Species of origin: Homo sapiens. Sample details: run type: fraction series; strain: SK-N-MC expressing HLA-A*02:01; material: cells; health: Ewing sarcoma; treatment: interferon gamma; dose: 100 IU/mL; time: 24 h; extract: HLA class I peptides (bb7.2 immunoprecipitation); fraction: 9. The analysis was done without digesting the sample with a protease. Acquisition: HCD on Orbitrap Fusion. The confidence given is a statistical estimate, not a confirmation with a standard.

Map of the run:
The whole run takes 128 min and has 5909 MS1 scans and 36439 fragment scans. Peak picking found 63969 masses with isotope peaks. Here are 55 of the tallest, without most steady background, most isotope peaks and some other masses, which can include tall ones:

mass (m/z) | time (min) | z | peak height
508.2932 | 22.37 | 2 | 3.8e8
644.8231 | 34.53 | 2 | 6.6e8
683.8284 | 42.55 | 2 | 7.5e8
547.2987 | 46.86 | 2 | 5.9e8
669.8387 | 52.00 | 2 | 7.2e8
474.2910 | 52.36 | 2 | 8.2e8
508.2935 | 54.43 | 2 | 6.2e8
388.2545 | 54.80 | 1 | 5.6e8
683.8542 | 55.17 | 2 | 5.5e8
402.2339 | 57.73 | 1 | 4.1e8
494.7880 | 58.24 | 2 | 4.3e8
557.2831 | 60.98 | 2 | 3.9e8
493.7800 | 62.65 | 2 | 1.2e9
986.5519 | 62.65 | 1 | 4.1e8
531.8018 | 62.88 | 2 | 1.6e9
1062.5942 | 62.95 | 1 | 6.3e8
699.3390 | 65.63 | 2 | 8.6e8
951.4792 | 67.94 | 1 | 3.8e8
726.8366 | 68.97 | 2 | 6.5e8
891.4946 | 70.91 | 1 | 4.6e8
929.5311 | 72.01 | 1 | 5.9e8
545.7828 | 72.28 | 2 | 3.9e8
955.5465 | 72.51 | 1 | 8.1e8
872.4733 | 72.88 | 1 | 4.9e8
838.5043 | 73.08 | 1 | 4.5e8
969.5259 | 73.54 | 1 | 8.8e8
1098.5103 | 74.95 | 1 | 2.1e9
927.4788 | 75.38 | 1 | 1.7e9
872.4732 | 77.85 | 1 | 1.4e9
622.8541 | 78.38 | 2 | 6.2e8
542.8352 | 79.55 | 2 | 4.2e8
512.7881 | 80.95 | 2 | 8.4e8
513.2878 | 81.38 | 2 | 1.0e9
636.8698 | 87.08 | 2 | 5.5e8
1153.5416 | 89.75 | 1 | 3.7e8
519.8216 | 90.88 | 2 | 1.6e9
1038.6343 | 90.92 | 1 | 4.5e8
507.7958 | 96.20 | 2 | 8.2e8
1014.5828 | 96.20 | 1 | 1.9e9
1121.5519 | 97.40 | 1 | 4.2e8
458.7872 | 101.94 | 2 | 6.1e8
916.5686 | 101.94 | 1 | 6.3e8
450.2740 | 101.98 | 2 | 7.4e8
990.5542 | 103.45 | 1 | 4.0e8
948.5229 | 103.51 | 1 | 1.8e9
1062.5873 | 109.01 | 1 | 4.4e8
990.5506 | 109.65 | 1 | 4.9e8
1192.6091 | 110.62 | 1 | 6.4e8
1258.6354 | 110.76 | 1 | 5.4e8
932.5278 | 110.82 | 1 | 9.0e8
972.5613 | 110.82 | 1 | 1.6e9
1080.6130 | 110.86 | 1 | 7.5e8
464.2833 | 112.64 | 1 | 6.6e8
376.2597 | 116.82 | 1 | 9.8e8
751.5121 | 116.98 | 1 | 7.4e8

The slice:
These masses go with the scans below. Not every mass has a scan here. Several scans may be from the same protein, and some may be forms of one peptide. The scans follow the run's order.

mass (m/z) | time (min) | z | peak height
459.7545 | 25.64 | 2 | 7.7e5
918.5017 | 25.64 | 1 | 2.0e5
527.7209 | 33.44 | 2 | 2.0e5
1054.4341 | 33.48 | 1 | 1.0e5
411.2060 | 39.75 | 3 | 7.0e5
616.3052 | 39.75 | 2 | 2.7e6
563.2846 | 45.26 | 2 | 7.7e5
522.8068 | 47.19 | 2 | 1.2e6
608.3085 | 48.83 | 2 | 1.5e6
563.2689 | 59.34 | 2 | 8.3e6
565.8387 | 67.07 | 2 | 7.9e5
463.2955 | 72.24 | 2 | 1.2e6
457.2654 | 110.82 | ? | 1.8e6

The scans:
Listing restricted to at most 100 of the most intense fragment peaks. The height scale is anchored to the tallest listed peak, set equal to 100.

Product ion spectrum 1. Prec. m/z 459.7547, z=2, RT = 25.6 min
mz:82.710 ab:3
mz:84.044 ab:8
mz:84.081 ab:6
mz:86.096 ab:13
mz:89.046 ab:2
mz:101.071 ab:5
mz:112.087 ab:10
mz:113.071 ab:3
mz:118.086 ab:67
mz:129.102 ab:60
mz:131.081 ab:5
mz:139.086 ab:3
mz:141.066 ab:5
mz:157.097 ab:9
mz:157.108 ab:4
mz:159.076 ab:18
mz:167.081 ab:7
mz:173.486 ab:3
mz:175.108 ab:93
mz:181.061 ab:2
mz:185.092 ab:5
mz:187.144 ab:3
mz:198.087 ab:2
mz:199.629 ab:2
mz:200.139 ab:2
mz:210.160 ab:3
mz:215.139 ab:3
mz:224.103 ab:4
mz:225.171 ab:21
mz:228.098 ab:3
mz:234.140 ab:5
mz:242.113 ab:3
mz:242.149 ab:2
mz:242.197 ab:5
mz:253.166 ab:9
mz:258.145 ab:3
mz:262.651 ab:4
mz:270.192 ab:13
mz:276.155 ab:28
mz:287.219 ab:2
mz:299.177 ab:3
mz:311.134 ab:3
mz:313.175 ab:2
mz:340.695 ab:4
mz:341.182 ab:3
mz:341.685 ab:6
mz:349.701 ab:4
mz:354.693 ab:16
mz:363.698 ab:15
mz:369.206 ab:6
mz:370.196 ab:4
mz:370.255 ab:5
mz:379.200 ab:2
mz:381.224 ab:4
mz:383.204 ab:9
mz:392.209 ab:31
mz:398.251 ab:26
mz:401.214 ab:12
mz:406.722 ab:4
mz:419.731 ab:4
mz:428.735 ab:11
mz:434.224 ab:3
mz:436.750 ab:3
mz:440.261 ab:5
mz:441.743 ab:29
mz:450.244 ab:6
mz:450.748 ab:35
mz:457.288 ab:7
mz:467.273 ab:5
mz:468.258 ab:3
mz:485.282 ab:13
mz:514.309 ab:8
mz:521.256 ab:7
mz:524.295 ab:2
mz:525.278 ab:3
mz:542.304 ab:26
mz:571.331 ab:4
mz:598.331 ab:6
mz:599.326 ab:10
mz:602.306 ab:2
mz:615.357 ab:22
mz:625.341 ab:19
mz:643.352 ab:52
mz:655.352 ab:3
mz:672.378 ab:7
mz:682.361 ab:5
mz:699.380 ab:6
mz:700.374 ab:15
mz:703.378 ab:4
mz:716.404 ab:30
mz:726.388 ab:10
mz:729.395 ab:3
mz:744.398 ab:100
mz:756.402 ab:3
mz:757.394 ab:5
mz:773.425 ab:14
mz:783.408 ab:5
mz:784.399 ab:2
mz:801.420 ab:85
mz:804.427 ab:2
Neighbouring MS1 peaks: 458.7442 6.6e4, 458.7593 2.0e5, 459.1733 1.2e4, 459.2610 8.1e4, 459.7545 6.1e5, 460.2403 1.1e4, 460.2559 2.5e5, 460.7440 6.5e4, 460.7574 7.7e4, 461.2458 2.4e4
Rank 1: RLQSGTTGV
Probability: 0.99
Other possibilities: none close
Protein: Protein phosphatase 1F (PPM1F, P49593)
Peak identities:
84.044,Q-NH3 immonium
86.096,L/I immonium
101.071,Q immonium
112.087,R-NH3 immonium
118.086,y1
131.081,int(GT-CO)
141.066,int(GT-H2O)
157.097,y2-H2O
159.076,int(GT)
175.108,y2
234.140,b4-H2O++
242.149,int(LQ)
242.197,a2
253.166,b2-NH3
258.145,y3-H2O
262.651,b5-H2O++
270.192,b2
276.155,y3
313.175,b6-H2O++
363.698,b7-H2O++
370.255,a3
381.224,b3-NH3
392.209,b8-H2O++
398.251,b3
401.214,b8++
434.224,y5
450.748,precursor-H2O++
457.288,a4
467.273,b4-H2O
468.258,b4-NH3
485.282,b4
514.309,a5
521.256,y6
524.295,b5-H2O
525.278,b5-NH3
542.304,b5
615.357,a6
625.341,b6-H2O
643.352,b6
716.404,a7
726.388,b7-H2O
744.398,b7
773.425,a8
783.408,b8-H2O
784.399,b8-NH3
801.420,b8

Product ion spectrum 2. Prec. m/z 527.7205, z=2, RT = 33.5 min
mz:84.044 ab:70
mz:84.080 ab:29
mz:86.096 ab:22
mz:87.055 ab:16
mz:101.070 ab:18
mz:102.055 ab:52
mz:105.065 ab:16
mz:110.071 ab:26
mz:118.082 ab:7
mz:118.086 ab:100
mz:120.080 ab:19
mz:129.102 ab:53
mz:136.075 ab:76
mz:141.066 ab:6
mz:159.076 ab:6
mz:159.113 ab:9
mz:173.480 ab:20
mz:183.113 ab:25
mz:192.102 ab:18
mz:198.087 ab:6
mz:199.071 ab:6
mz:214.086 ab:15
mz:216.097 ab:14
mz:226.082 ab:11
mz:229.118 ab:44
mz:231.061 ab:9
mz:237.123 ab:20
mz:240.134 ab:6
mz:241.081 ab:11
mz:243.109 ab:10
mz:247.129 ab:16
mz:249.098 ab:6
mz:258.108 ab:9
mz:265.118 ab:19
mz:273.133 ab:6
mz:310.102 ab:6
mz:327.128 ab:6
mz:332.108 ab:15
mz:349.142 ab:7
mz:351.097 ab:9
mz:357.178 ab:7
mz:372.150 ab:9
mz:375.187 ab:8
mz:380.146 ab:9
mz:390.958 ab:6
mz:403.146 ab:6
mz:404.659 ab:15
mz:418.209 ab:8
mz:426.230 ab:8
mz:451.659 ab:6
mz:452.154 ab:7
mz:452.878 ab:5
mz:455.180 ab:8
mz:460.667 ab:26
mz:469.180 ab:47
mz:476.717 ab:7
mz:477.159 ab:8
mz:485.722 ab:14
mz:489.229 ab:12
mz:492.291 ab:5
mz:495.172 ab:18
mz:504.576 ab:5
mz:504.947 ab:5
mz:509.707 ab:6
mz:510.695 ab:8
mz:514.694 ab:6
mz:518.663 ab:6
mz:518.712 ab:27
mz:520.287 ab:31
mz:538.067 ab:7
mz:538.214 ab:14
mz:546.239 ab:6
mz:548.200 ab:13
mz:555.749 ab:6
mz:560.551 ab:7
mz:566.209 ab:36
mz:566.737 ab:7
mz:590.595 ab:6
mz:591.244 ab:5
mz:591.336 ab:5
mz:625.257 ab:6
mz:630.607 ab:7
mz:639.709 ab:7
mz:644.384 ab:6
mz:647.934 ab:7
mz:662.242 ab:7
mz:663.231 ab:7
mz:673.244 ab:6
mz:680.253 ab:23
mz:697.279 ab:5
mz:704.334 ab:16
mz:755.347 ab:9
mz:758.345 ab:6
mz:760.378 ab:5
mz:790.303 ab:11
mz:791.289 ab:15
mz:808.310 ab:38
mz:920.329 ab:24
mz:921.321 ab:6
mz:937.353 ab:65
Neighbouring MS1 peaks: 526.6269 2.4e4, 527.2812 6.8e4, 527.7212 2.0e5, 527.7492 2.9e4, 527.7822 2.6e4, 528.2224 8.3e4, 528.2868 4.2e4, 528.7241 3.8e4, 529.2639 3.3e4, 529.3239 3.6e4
Rank 1: YTDDANQEV
Probability: 0.98
Other possibilities: none close
Protein: Formin-binding protein 1-like (FNBP1L, Q5T0N5)
Peak identities:
84.044,E-H2O immonium
87.055,N immonium
101.070,Q immonium
102.055,E immonium
118.086,y1
136.075,Y immonium
229.118,y2-H2O
237.123,a2
247.129,y2
265.118,b2
332.108,int(TDD)
357.178,y3-H2O
372.150,int(NQE)
375.187,y3
380.146,b3
403.146,int(TDDA)
477.159,b4-H2O
489.229,y4
495.172,b4
518.712,precursor-H2O++
538.214,a5
548.200,b5-H2O
566.209,b5
662.242,b6-H2O
663.231,b6-NH3
680.253,b6
790.303,b7-H2O
791.289,b7-NH3
808.310,b7
920.329,b8-NH3
937.353,b8

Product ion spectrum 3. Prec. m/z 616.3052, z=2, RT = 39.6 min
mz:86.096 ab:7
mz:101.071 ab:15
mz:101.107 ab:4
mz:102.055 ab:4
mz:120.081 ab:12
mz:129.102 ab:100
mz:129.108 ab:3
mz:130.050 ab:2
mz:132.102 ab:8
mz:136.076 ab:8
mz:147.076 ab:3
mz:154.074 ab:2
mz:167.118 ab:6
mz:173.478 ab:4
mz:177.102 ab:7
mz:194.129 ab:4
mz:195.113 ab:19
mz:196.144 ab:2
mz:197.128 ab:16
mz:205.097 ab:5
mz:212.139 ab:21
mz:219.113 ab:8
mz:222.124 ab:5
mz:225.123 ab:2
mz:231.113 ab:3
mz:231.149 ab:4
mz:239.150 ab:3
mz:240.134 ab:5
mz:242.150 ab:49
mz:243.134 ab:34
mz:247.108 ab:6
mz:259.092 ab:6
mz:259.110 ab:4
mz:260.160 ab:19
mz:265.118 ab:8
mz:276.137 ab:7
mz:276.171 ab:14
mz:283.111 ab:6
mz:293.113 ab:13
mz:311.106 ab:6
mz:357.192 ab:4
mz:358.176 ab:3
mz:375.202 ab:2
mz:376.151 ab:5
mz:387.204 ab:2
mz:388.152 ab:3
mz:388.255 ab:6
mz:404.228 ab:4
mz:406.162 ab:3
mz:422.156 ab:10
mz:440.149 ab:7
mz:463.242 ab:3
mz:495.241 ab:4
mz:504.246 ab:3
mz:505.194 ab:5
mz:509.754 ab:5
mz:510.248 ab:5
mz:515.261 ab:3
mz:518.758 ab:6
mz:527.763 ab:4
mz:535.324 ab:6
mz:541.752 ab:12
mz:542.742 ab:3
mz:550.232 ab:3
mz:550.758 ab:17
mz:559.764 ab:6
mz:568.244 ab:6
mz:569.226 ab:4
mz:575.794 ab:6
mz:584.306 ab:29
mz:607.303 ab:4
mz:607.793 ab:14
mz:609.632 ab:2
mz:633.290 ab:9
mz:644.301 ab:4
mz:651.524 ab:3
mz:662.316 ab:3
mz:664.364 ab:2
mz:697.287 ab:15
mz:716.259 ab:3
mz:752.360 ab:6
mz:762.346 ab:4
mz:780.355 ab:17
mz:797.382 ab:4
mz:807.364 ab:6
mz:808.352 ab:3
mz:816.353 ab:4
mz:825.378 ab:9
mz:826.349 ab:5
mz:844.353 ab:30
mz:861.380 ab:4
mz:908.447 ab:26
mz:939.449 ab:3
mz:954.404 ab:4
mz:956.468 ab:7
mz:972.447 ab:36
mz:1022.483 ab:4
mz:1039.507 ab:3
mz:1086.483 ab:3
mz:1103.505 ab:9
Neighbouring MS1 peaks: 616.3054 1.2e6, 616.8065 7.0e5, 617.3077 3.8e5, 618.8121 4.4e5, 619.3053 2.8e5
Rank 1: KM(ox)YEEFKQL
Probability: 0.99
Other possibilities: none close
Protein: La-related protein 1 (LARP1, Q6PKG0)
Peak identities:
86.096,L/I immonium
101.071,Q immonium
101.107,a1
102.055,E immonium
120.081,F immonium
132.102,y1
136.076,Y immonium
212.139,b2-CH4SO
242.150,y2-H2O
243.134,y2-NH3
259.110,b2-NH3
260.160,y2
276.137,b2
375.202,b3-CH4SO
388.152,int(EEF-H2O)
388.255,y3
404.228,int(FKQ)
406.162,int(EEF)
422.156,int(YEE)
440.149,int(M(ox)YE)
504.246,b4-CH4SO
535.324,y4
541.752,b8-H2O++
550.232,b4-H2O
550.758,b8++
568.244,b4
569.226,int(YEEF)
584.306,precursor-CH4SO++
607.303,precursor-H2O++
607.793,precursor-NH3++
633.290,b5-CH4SO
664.364,y5
697.287,b5
780.355,b6-CH4SO
816.353,a6
826.349,b6-H2O
844.353,b6
908.447,b7-CH4SO
939.449,y7-NH3
956.468,y7
972.447,b7
1039.507,y8-CH4SO
1086.483,y8-NH3
1103.505,y8

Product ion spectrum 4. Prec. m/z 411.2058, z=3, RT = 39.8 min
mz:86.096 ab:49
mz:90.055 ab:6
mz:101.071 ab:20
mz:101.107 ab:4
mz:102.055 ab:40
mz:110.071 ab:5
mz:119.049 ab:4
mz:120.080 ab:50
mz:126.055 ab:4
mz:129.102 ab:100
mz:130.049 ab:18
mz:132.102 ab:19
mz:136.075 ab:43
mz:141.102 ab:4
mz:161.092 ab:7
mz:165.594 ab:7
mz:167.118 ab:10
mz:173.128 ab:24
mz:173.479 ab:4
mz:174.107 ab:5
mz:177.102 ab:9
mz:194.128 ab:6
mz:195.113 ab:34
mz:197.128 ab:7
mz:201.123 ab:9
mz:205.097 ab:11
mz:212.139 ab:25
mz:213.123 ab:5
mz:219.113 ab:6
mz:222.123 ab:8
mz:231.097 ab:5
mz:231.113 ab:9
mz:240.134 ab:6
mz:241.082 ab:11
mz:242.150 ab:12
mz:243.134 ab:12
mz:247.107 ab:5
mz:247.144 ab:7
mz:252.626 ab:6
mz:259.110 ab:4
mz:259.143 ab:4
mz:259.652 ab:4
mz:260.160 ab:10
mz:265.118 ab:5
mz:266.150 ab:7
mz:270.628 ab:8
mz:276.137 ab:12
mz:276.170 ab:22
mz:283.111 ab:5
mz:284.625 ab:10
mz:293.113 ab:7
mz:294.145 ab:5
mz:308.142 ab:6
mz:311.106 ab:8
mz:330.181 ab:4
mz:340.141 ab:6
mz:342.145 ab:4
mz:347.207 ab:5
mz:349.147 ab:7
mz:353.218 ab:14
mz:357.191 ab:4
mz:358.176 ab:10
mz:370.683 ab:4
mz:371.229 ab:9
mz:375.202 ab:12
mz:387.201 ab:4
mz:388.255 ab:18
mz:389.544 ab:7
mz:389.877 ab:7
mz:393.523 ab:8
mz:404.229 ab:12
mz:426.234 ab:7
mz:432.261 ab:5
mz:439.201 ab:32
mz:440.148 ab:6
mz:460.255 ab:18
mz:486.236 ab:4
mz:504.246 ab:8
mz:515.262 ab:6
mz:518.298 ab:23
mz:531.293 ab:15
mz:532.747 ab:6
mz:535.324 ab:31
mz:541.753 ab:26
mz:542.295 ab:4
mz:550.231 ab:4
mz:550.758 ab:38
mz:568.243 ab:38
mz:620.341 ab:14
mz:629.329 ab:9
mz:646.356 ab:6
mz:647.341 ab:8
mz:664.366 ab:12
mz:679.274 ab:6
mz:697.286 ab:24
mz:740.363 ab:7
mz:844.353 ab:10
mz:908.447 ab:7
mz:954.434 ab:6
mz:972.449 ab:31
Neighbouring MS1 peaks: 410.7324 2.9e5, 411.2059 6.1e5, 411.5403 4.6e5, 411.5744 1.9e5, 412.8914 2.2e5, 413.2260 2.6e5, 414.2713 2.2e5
The same neutral mass as scan 3, in a different charge state and at about the same time. Recurring here: that scan's b6, b7, b8++, y1, y2, y3, y4 and y5.
Rank 1: KM(ox)YEEFKQL
Probability: 0.99
Other possibilities: none close
Protein: La-related protein 1 (LARP1, Q6PKG0)
Peak identities:
86.096,L/I immonium
101.071,Q immonium
101.107,a1
102.055,E immonium
120.080,F immonium
132.102,y1
136.075,Y immonium
212.139,b2-CH4SO
242.150,y2-H2O
243.134,y2-NH3
259.110,b2-NH3
259.652,y4-NH3++
260.160,y2
265.118,int(YE-CO)
276.137,b2
276.170,int(FK)
283.111,int(M(ox)Y-CO)
284.625,b4++
293.113,int(YE)
311.106,int(M(ox)Y)
340.141,b5-H2O++
349.147,b5++
371.229,y3-NH3
375.202,b3-CH4SO
388.255,y3
404.229,int(FKQ)
439.201,b3
440.148,int(M(ox)YE)
504.246,b4-CH4SO
518.298,y4-NH3
535.324,y4
541.753,b8-H2O++
550.231,b4-H2O
550.758,b8++
568.243,b4
646.356,y5-H2O
647.341,y5-NH3
664.366,y5
679.274,b5-H2O
697.286,b5
844.353,b6
908.447,b7-CH4SO
954.434,b7-H2O
972.449,b7

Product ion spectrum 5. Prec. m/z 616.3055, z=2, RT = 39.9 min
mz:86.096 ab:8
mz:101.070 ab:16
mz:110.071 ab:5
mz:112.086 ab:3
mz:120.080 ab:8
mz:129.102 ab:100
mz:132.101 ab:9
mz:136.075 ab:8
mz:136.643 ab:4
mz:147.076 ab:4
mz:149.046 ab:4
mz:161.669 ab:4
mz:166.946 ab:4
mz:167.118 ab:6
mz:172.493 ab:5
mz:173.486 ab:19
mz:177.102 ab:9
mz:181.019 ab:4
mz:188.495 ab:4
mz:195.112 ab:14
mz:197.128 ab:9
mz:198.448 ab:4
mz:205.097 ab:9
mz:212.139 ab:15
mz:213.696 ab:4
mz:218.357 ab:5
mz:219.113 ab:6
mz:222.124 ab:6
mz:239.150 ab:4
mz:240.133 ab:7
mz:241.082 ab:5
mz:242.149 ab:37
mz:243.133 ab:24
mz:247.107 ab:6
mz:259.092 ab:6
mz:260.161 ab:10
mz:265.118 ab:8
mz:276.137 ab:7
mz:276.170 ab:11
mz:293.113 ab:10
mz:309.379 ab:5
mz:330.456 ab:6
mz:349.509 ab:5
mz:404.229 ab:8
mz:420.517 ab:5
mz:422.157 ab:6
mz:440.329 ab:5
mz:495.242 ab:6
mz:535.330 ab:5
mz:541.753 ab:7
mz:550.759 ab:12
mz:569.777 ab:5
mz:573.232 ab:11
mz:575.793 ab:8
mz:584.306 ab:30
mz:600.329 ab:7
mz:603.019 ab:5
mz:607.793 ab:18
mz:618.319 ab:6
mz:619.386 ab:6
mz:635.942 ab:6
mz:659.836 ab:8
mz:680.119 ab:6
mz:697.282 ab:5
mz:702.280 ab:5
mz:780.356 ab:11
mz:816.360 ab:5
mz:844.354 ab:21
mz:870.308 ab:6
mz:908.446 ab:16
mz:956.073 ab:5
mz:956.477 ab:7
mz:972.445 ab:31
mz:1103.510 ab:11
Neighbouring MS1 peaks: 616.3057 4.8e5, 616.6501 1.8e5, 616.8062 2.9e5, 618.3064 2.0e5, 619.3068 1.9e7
The same precursor as scan 3 and at about the same time. Shared peaks include scan 3's b6, b7, b8++, y1, y2, y4, y7 and y8.
Rank 1: KM(ox)YEEFKQL
Probability: 0.99
Other possibilities: none close
Protein: La-related protein 1 (LARP1, Q6PKG0)
Peak identities:
86.096,L/I immonium
101.070,Q immonium
120.080,F immonium
132.101,y1
136.075,Y immonium
212.139,b2-CH4SO
242.149,y2-H2O
243.133,y2-NH3
260.161,y2
276.137,b2
404.229,int(FKQ)
422.157,int(YEE)
535.330,y4
541.753,b8-H2O++
550.759,b8++
584.306,precursor-CH4SO++
607.793,precursor-NH3++
697.282,b5
780.356,b6-CH4SO
816.360,a6
844.354,b6
908.446,b7-CH4SO
956.477,y7
972.445,b7
1103.510,y8

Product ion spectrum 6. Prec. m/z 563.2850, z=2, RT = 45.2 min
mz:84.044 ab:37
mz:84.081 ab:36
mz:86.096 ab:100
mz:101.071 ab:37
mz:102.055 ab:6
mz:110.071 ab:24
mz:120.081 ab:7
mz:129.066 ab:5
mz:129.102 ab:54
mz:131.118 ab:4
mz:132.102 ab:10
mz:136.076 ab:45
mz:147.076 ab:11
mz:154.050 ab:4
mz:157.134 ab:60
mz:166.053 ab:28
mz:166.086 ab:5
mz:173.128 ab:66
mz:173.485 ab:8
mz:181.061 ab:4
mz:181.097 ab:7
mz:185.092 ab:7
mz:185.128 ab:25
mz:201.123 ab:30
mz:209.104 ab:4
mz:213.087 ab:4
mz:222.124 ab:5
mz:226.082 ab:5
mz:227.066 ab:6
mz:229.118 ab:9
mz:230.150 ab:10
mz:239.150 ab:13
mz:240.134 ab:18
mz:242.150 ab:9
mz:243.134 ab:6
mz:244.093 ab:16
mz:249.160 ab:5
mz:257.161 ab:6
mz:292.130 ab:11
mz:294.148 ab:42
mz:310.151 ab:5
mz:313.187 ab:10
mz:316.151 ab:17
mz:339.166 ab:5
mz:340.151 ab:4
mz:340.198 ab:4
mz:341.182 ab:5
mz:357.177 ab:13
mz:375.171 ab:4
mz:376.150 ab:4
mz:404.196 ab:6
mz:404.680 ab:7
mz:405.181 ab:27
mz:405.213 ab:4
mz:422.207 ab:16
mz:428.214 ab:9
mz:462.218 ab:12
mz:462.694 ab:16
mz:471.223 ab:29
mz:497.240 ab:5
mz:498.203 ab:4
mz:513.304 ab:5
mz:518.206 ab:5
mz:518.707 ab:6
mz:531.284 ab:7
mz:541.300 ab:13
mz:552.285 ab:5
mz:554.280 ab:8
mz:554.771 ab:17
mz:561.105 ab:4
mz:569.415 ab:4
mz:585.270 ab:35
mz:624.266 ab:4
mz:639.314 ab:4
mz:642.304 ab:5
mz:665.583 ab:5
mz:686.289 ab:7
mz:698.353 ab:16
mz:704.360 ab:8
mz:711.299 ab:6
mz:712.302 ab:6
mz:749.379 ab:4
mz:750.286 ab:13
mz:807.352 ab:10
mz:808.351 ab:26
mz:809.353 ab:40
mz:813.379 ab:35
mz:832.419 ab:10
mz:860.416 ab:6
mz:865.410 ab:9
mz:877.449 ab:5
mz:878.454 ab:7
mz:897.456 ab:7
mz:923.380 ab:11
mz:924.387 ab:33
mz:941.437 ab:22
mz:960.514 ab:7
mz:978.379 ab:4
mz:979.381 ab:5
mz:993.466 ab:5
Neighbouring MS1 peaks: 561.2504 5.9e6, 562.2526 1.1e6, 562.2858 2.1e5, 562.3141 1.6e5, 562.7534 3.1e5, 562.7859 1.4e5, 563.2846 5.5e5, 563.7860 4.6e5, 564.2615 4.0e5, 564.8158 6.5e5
Rank 1: ALQDLYQKM(ox)
Probability: 0.99
Other possibilities: none close
Protein: Nonsense-mediated mRNA decay factor SMG7 (SMG7, Q92540)
Peak identities:
84.044,Q-NH3 immonium
84.081,K-NH3 immonium
86.096,L/I immonium
101.071,Q immonium
102.055,y1-CH4SO
136.076,Y immonium
157.134,a2
166.053,y1
185.128,b2
201.123,int(DL-CO)
229.118,int(DL)
230.150,y2-CH4SO
242.150,int(LQ)
244.093,int(QD)
257.161,int(QK)
292.130,int(YQ)
294.148,y2
313.187,b3
357.177,int(LQD)
404.196,y3-H2O
405.181,y3-NH3
405.213,int(LYQ)
422.207,y3
428.214,b4
462.218,y7-H2O++
471.223,y7++
513.304,a5
531.284,precursor-CH4SO++
541.300,b5
554.280,precursor-H2O++
554.771,precursor-NH3++
585.270,y4
698.353,y5
704.360,b6
749.379,y6-CH4SO
813.379,y6
832.419,b7
941.437,y7
960.514,b8

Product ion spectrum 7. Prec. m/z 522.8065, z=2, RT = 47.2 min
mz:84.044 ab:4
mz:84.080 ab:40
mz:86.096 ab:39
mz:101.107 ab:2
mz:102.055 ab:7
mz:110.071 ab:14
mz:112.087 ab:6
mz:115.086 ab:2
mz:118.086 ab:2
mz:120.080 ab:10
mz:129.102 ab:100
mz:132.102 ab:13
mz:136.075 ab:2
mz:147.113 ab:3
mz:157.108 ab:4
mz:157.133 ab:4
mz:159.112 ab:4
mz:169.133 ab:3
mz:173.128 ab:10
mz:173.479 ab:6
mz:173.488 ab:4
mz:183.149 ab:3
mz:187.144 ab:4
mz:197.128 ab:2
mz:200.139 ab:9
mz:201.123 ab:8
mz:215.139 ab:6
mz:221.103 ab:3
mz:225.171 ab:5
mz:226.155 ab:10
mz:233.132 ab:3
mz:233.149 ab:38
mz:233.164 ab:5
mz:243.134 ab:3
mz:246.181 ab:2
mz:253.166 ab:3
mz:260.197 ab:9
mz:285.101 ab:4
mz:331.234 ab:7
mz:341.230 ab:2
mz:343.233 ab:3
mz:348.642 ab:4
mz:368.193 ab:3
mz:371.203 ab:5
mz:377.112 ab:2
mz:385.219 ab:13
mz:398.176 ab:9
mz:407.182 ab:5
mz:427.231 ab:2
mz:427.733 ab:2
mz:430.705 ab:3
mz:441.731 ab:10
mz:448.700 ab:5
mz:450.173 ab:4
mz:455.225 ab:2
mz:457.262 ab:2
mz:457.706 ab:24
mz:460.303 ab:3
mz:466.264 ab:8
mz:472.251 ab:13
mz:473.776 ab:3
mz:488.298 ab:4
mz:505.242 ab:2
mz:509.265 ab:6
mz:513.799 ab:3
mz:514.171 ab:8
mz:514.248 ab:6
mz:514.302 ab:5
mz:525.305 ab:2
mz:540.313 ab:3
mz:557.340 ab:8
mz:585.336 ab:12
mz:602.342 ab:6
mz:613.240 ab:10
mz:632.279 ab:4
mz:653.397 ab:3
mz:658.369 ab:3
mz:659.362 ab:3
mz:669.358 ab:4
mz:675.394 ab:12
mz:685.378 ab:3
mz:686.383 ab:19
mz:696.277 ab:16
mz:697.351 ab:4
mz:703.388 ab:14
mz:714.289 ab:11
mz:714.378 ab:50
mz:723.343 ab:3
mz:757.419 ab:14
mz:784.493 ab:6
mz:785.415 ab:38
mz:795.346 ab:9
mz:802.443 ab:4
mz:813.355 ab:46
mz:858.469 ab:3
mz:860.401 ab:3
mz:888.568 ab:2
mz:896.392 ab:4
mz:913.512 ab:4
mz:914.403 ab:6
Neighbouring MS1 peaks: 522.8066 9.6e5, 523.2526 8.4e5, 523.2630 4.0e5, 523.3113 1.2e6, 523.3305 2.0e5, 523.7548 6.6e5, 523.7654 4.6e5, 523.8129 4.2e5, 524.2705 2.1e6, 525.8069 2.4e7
Rank 1: RLDSIEAKL
Probability: 0.99
Other possibilities: none close
Protein: Protein BANP (BANP, Q8N9N5)
Peak identities:
84.044,E-H2O immonium
84.080,K-NH3 immonium
86.096,L/I immonium
101.107,K immonium
102.055,E immonium
112.087,R-NH3 immonium
132.102,y1
253.166,b2-NH3
260.197,y2
331.234,y3
368.193,b3-NH3
385.219,b3
455.225,b4-NH3
457.262,b8++
472.251,b4
513.799,precursor-H2O++
557.340,a5
585.336,b5
686.383,a6
697.351,b6-NH3
714.378,b6
757.419,a7
785.415,b7
913.512,b8

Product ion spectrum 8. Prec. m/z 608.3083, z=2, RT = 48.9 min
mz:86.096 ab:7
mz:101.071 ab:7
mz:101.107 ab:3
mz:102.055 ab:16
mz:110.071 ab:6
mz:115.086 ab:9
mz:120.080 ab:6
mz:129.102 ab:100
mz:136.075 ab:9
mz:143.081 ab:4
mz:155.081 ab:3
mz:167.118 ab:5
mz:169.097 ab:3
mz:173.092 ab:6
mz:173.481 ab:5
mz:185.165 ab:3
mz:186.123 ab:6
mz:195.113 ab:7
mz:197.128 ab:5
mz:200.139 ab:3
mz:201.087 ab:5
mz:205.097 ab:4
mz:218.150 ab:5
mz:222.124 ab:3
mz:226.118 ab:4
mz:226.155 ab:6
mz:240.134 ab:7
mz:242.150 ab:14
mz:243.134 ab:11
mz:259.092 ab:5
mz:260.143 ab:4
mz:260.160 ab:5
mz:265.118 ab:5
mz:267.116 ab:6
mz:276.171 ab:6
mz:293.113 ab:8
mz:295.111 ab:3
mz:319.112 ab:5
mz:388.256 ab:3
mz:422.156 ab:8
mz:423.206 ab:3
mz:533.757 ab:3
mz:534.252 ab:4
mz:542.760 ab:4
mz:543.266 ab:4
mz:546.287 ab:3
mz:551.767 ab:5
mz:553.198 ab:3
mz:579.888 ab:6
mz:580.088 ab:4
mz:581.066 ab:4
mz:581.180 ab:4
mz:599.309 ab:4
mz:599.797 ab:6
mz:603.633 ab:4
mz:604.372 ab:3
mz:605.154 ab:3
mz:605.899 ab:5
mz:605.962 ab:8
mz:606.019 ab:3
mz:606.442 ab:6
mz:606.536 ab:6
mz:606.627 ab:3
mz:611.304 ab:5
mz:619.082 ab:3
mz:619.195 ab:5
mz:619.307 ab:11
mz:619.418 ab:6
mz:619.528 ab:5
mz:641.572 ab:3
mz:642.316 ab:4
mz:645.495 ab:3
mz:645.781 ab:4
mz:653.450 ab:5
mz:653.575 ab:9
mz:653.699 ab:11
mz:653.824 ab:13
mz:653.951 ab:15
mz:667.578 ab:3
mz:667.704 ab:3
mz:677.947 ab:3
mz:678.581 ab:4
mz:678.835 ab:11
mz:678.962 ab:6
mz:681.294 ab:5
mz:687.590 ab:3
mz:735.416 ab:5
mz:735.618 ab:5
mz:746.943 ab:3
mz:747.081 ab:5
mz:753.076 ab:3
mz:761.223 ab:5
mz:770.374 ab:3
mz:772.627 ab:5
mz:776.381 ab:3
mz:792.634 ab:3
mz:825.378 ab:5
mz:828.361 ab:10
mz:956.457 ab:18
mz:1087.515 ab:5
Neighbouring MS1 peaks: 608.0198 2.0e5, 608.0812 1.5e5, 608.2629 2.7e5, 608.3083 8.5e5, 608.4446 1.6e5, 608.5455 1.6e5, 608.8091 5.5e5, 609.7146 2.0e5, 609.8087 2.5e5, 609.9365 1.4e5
Relative to scan 4, this peptide measures about 15.99 Da lighter. Recurring here: scan 4's y2 and y3. Shifted by that mass: that scan's b2 to 260.143, b3 to 423.206, b5 to 681.294, b6 to 828.361, b7 to 956.457.
Rank 1: KMYEEFKQL
Probability: 0.99
Other possibilities: none close
Protein: La-related protein 1 (LARP1, Q6PKG0)
Peak identities:
86.096,L/I immonium
101.071,Q immonium
101.107,a1
102.055,E immonium
120.080,F immonium
136.075,Y immonium
242.150,y2-H2O
243.134,y2-NH3
260.143,b2
260.160,y2
388.256,y3
423.206,b3
533.757,b8-H2O++
534.252,b8-NH3++
542.760,b8++
543.266,b8++ isotope
599.309,precursor-H2O++
599.797,precursor-NH3++
681.294,b5
776.381,y6-NH3
828.361,b6
956.457,b7
1087.515,y8

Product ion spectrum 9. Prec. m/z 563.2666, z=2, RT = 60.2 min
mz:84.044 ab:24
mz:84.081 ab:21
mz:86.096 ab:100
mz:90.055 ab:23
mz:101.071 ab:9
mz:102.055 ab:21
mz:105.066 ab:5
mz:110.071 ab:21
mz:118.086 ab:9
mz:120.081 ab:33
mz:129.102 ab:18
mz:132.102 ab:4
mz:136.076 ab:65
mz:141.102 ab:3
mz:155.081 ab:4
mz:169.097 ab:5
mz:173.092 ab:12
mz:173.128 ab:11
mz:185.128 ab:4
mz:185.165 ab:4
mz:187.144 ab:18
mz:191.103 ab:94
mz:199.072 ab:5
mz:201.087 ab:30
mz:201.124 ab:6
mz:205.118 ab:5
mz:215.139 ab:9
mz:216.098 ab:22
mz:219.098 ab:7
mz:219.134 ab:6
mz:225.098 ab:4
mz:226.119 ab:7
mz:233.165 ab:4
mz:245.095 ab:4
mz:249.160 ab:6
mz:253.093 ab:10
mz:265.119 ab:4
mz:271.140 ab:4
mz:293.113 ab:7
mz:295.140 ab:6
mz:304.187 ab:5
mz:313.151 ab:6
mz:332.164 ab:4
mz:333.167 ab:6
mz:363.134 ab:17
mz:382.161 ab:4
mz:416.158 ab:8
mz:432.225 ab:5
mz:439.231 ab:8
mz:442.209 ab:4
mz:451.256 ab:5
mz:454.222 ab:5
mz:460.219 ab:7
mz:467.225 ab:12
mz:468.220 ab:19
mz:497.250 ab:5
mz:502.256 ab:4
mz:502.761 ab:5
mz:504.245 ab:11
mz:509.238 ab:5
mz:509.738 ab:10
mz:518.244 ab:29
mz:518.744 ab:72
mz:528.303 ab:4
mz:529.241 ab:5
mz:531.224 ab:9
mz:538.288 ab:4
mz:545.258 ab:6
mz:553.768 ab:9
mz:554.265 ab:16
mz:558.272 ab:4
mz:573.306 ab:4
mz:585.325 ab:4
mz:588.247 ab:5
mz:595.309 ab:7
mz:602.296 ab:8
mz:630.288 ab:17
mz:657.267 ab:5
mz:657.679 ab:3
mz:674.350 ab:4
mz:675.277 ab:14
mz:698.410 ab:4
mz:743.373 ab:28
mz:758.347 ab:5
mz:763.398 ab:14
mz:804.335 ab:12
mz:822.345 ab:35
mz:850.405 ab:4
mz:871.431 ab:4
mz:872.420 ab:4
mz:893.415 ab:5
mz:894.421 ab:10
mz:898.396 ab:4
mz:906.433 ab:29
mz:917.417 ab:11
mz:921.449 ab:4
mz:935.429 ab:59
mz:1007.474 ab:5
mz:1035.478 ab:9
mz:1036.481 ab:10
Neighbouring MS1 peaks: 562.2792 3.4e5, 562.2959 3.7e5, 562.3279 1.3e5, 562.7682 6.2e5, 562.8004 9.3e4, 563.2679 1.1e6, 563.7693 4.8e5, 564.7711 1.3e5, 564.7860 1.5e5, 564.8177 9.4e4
Rank 1: SQM(ox)PAGSFITA
Probability: 0.99
Other possibilities: none close
Protein: Chromodomain-helicase-DNA-binding protein 3 (CHD3, Q12873)
Peak identities:
84.044,Q-NH3 immonium
86.096,L/I immonium
90.055,y1
101.071,Q immonium
120.081,F immonium
141.102,int(PA-CO)
169.097,int(PA)
173.092,y2-H2O
191.103,y2
199.072,b2-NH3
216.098,b2
226.119,int(PAG)
245.095,int(M(ox)P)
304.187,y3
313.151,int(PAGS)
363.134,b3
451.256,y4
460.219,int(PAGSF)
531.224,b5
538.288,y5
554.265,precursor-H2O++
573.306,int(PAGSFI)
588.247,b6
595.309,y6
657.267,b7-H2O
675.277,b7
758.347,b8-CH4SO
763.398,y8
804.335,b8-H2O
822.345,b8
871.431,b9-CH4SO
917.417,b9-H2O
935.429,b9
1036.481,b10
Probably mixed in: TLDHYLYEA [z=2] - b2 215.139, y2 219.098, y3 382.161, b4 467.225, b5 630.288, b6 743.373, b7 906.433, b8 1035.478

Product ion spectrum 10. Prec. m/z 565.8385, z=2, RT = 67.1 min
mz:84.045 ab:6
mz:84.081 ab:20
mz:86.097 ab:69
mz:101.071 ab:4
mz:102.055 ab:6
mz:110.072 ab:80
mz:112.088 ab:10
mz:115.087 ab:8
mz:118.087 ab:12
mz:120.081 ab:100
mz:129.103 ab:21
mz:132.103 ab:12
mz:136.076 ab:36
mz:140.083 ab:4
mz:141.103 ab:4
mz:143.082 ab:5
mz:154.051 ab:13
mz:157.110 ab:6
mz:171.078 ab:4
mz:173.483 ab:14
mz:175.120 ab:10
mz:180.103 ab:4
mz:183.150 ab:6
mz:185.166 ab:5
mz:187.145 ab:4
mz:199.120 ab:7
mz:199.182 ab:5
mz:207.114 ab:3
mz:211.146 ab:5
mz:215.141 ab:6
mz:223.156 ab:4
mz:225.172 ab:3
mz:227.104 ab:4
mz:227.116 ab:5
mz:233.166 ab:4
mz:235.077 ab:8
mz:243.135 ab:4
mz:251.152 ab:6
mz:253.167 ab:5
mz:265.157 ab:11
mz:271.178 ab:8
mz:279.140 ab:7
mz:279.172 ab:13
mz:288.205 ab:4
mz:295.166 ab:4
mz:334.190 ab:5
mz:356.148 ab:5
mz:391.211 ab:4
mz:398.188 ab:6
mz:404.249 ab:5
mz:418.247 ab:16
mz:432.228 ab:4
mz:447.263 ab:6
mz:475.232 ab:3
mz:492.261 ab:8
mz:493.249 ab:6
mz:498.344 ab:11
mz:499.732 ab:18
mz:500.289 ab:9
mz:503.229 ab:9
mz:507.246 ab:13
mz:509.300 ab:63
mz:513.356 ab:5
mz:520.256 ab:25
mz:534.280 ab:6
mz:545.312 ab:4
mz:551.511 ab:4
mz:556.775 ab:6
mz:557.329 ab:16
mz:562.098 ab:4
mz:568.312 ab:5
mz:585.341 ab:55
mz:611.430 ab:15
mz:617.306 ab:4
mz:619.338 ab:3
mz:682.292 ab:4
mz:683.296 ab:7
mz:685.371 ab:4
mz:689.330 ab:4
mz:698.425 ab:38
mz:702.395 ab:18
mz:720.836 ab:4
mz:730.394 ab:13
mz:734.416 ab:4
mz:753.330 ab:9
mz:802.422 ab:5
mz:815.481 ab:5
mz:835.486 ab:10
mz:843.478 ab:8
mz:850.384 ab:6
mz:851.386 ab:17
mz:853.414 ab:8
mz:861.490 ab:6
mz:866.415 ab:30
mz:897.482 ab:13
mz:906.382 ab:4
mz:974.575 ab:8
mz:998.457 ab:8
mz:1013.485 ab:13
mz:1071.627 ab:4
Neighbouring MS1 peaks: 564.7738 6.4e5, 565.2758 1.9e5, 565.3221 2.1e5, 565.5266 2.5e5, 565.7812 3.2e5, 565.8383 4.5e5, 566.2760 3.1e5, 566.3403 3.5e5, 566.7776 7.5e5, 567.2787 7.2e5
Rank 1: RSFEPILRL
Probability: 0.99
Other possibilities: none close
Protein: Protein zer-1 homolog (ZER1, Q7Z7L7)
Peak identities:
84.045,E-H2O immonium
86.097,L/I immonium
102.055,E immonium
112.088,R-NH3 immonium
120.081,F immonium
132.103,y1
227.116,b2-NH3
271.178,y2-NH3
288.205,y2
391.211,b3
492.261,a4
500.289,b8++
503.229,b4-NH3
520.256,b4
557.329,precursor-NH3++
611.430,y5
617.306,b5
702.395,a6
730.394,b6
815.481,a7
843.478,b7
974.575,y8
Probably mixed in: RLTVDLHYL [z=2] - y2 295.166, y3 432.228, y4 545.312, b5 585.341, b6 698.425, b7 835.486

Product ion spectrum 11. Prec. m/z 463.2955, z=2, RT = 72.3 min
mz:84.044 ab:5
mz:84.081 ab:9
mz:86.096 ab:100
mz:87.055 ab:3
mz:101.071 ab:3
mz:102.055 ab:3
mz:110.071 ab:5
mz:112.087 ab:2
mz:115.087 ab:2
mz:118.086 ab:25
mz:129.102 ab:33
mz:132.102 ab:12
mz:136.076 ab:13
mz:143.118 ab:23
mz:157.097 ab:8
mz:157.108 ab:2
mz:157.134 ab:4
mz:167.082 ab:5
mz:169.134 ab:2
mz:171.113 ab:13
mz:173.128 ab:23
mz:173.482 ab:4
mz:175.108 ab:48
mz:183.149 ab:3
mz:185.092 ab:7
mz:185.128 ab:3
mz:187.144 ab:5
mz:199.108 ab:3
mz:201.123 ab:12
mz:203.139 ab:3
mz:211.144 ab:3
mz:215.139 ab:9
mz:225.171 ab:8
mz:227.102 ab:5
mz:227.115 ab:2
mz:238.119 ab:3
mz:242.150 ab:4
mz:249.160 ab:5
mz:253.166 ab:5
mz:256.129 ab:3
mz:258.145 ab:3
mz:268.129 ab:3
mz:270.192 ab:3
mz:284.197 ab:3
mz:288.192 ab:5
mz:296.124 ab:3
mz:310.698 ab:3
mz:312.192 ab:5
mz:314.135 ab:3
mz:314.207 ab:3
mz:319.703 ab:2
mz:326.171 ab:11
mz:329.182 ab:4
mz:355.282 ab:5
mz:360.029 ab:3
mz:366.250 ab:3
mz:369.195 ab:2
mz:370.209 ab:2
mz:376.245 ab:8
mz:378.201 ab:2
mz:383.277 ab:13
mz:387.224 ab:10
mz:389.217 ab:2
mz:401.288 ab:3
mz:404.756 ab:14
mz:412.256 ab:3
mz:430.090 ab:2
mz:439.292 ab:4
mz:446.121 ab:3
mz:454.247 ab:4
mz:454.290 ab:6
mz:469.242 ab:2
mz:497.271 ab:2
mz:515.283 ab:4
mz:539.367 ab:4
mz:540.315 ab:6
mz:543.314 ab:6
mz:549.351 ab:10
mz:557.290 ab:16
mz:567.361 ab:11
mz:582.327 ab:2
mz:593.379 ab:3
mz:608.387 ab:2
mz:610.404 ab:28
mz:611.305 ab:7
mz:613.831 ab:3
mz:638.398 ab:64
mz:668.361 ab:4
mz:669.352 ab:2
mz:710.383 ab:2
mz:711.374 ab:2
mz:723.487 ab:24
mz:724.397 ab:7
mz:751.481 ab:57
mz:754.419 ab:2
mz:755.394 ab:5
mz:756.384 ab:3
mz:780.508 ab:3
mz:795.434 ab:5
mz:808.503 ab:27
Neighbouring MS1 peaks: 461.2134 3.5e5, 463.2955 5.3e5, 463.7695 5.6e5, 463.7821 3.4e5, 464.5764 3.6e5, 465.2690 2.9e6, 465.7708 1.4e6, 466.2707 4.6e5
Rank 1: RLLPSALGV
Probability: 0.99
Other possibilities: none close
Protein: Chromodomain-helicase-DNA-binding protein 3 (CHD3, Q12873)
Peak identities:
86.096,L/I immonium
112.087,R-NH3 immonium
118.086,y1
143.118,int(LG-CO)
157.097,y2-H2O
157.134,int(AL-CO)
167.082,int(PS-H2O)
171.113,int(LG)
175.108,y2
183.149,int(LP-CO)
185.092,int(PS)
185.128,int(AL)
211.144,int(LP)
238.119,int(PSA-H2O)
242.150,int(ALG)
253.166,b2-NH3
256.129,int(PSA)
270.192,b2
288.192,y3
310.698,b6-H2O++
319.703,b6++
329.182,int(SALG)
355.282,a3
366.250,b3-NH3
376.245,b7++
383.277,b3
404.756,b8++
454.290,precursor-H2O++
539.367,a5
543.314,y6
549.351,b5-H2O
567.361,b5
610.404,a6
638.398,b6
723.487,a7
751.481,b7
780.508,a8
808.503,b8

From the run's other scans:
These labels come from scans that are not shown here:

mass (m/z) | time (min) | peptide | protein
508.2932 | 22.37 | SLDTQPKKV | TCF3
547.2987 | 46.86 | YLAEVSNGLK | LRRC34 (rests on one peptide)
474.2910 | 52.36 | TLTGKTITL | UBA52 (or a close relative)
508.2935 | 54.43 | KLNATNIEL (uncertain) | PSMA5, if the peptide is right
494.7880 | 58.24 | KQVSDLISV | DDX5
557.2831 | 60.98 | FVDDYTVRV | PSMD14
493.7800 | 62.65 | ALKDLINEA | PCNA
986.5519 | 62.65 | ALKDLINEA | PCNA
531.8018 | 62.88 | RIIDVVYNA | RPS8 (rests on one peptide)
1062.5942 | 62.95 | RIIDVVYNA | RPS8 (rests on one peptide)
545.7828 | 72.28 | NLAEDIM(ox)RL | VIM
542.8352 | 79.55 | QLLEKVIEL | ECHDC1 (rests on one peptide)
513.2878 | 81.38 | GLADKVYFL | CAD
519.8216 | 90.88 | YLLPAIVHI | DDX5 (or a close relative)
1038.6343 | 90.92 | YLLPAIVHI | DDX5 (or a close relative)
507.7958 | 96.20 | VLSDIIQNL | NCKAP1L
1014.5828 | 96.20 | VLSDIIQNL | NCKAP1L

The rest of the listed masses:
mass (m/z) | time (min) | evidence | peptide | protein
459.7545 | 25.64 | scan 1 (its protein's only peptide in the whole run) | RLQSGTTGV | PPM1F (rests on one peptide)
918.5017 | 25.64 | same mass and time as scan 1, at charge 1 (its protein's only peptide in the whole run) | RLQSGTTGV | PPM1F (rests on one peptide)
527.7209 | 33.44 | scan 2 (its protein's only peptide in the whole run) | YTDDANQEV | FNBP1L (rests on one peptide)
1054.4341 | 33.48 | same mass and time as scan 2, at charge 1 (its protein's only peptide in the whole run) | YTDDANQEV | FNBP1L (rests on one peptide)
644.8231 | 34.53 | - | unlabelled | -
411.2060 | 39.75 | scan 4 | KM(ox)YEEFKQL | LARP1
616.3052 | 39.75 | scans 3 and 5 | KM(ox)YEEFKQL | LARP1
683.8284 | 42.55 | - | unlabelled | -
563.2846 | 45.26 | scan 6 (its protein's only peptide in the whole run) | ALQDLYQKM(ox) | SMG7 (rests on one peptide)
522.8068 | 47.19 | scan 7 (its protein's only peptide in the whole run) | RLDSIEAKL | BANP (rests on one peptide)
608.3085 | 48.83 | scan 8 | KMYEEFKQL | LARP1
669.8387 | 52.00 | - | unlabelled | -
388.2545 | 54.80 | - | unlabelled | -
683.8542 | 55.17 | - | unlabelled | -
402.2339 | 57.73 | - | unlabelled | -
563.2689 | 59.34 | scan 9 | SQM(ox)PAGSFITA | CHD3
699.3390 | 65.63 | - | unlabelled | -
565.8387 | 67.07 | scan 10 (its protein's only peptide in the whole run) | RSFEPILRL | ZER1 (rests on one peptide)
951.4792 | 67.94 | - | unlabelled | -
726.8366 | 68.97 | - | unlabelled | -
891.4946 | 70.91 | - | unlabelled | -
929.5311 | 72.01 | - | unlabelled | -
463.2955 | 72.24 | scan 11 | RLLPSALGV | CHD3
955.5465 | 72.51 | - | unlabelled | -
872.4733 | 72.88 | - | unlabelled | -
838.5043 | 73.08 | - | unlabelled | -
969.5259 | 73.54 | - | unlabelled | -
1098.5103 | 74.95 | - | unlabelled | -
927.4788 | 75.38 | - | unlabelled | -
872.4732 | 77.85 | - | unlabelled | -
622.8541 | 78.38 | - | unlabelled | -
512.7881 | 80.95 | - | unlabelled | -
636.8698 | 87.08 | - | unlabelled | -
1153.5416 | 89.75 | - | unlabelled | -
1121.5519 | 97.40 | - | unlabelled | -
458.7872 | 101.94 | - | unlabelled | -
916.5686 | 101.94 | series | likely a PEG-type polymer or detergent, in a series with steps of C2H4O | -
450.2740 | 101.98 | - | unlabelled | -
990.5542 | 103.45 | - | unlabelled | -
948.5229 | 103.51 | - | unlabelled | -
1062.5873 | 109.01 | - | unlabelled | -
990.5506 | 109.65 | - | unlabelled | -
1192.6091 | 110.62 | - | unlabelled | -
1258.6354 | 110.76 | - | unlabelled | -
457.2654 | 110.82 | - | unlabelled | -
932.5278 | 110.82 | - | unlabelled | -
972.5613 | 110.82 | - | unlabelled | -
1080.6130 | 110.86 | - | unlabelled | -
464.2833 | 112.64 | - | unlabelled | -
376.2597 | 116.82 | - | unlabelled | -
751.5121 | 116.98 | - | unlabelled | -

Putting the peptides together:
- Scans 9 and 11: 2 peptides of Chromodomain-helicase-DNA-binding protein 3 (CHD3, Q12873). These scans cover residues 39-47 and 1951-1961 of its 2000 residues.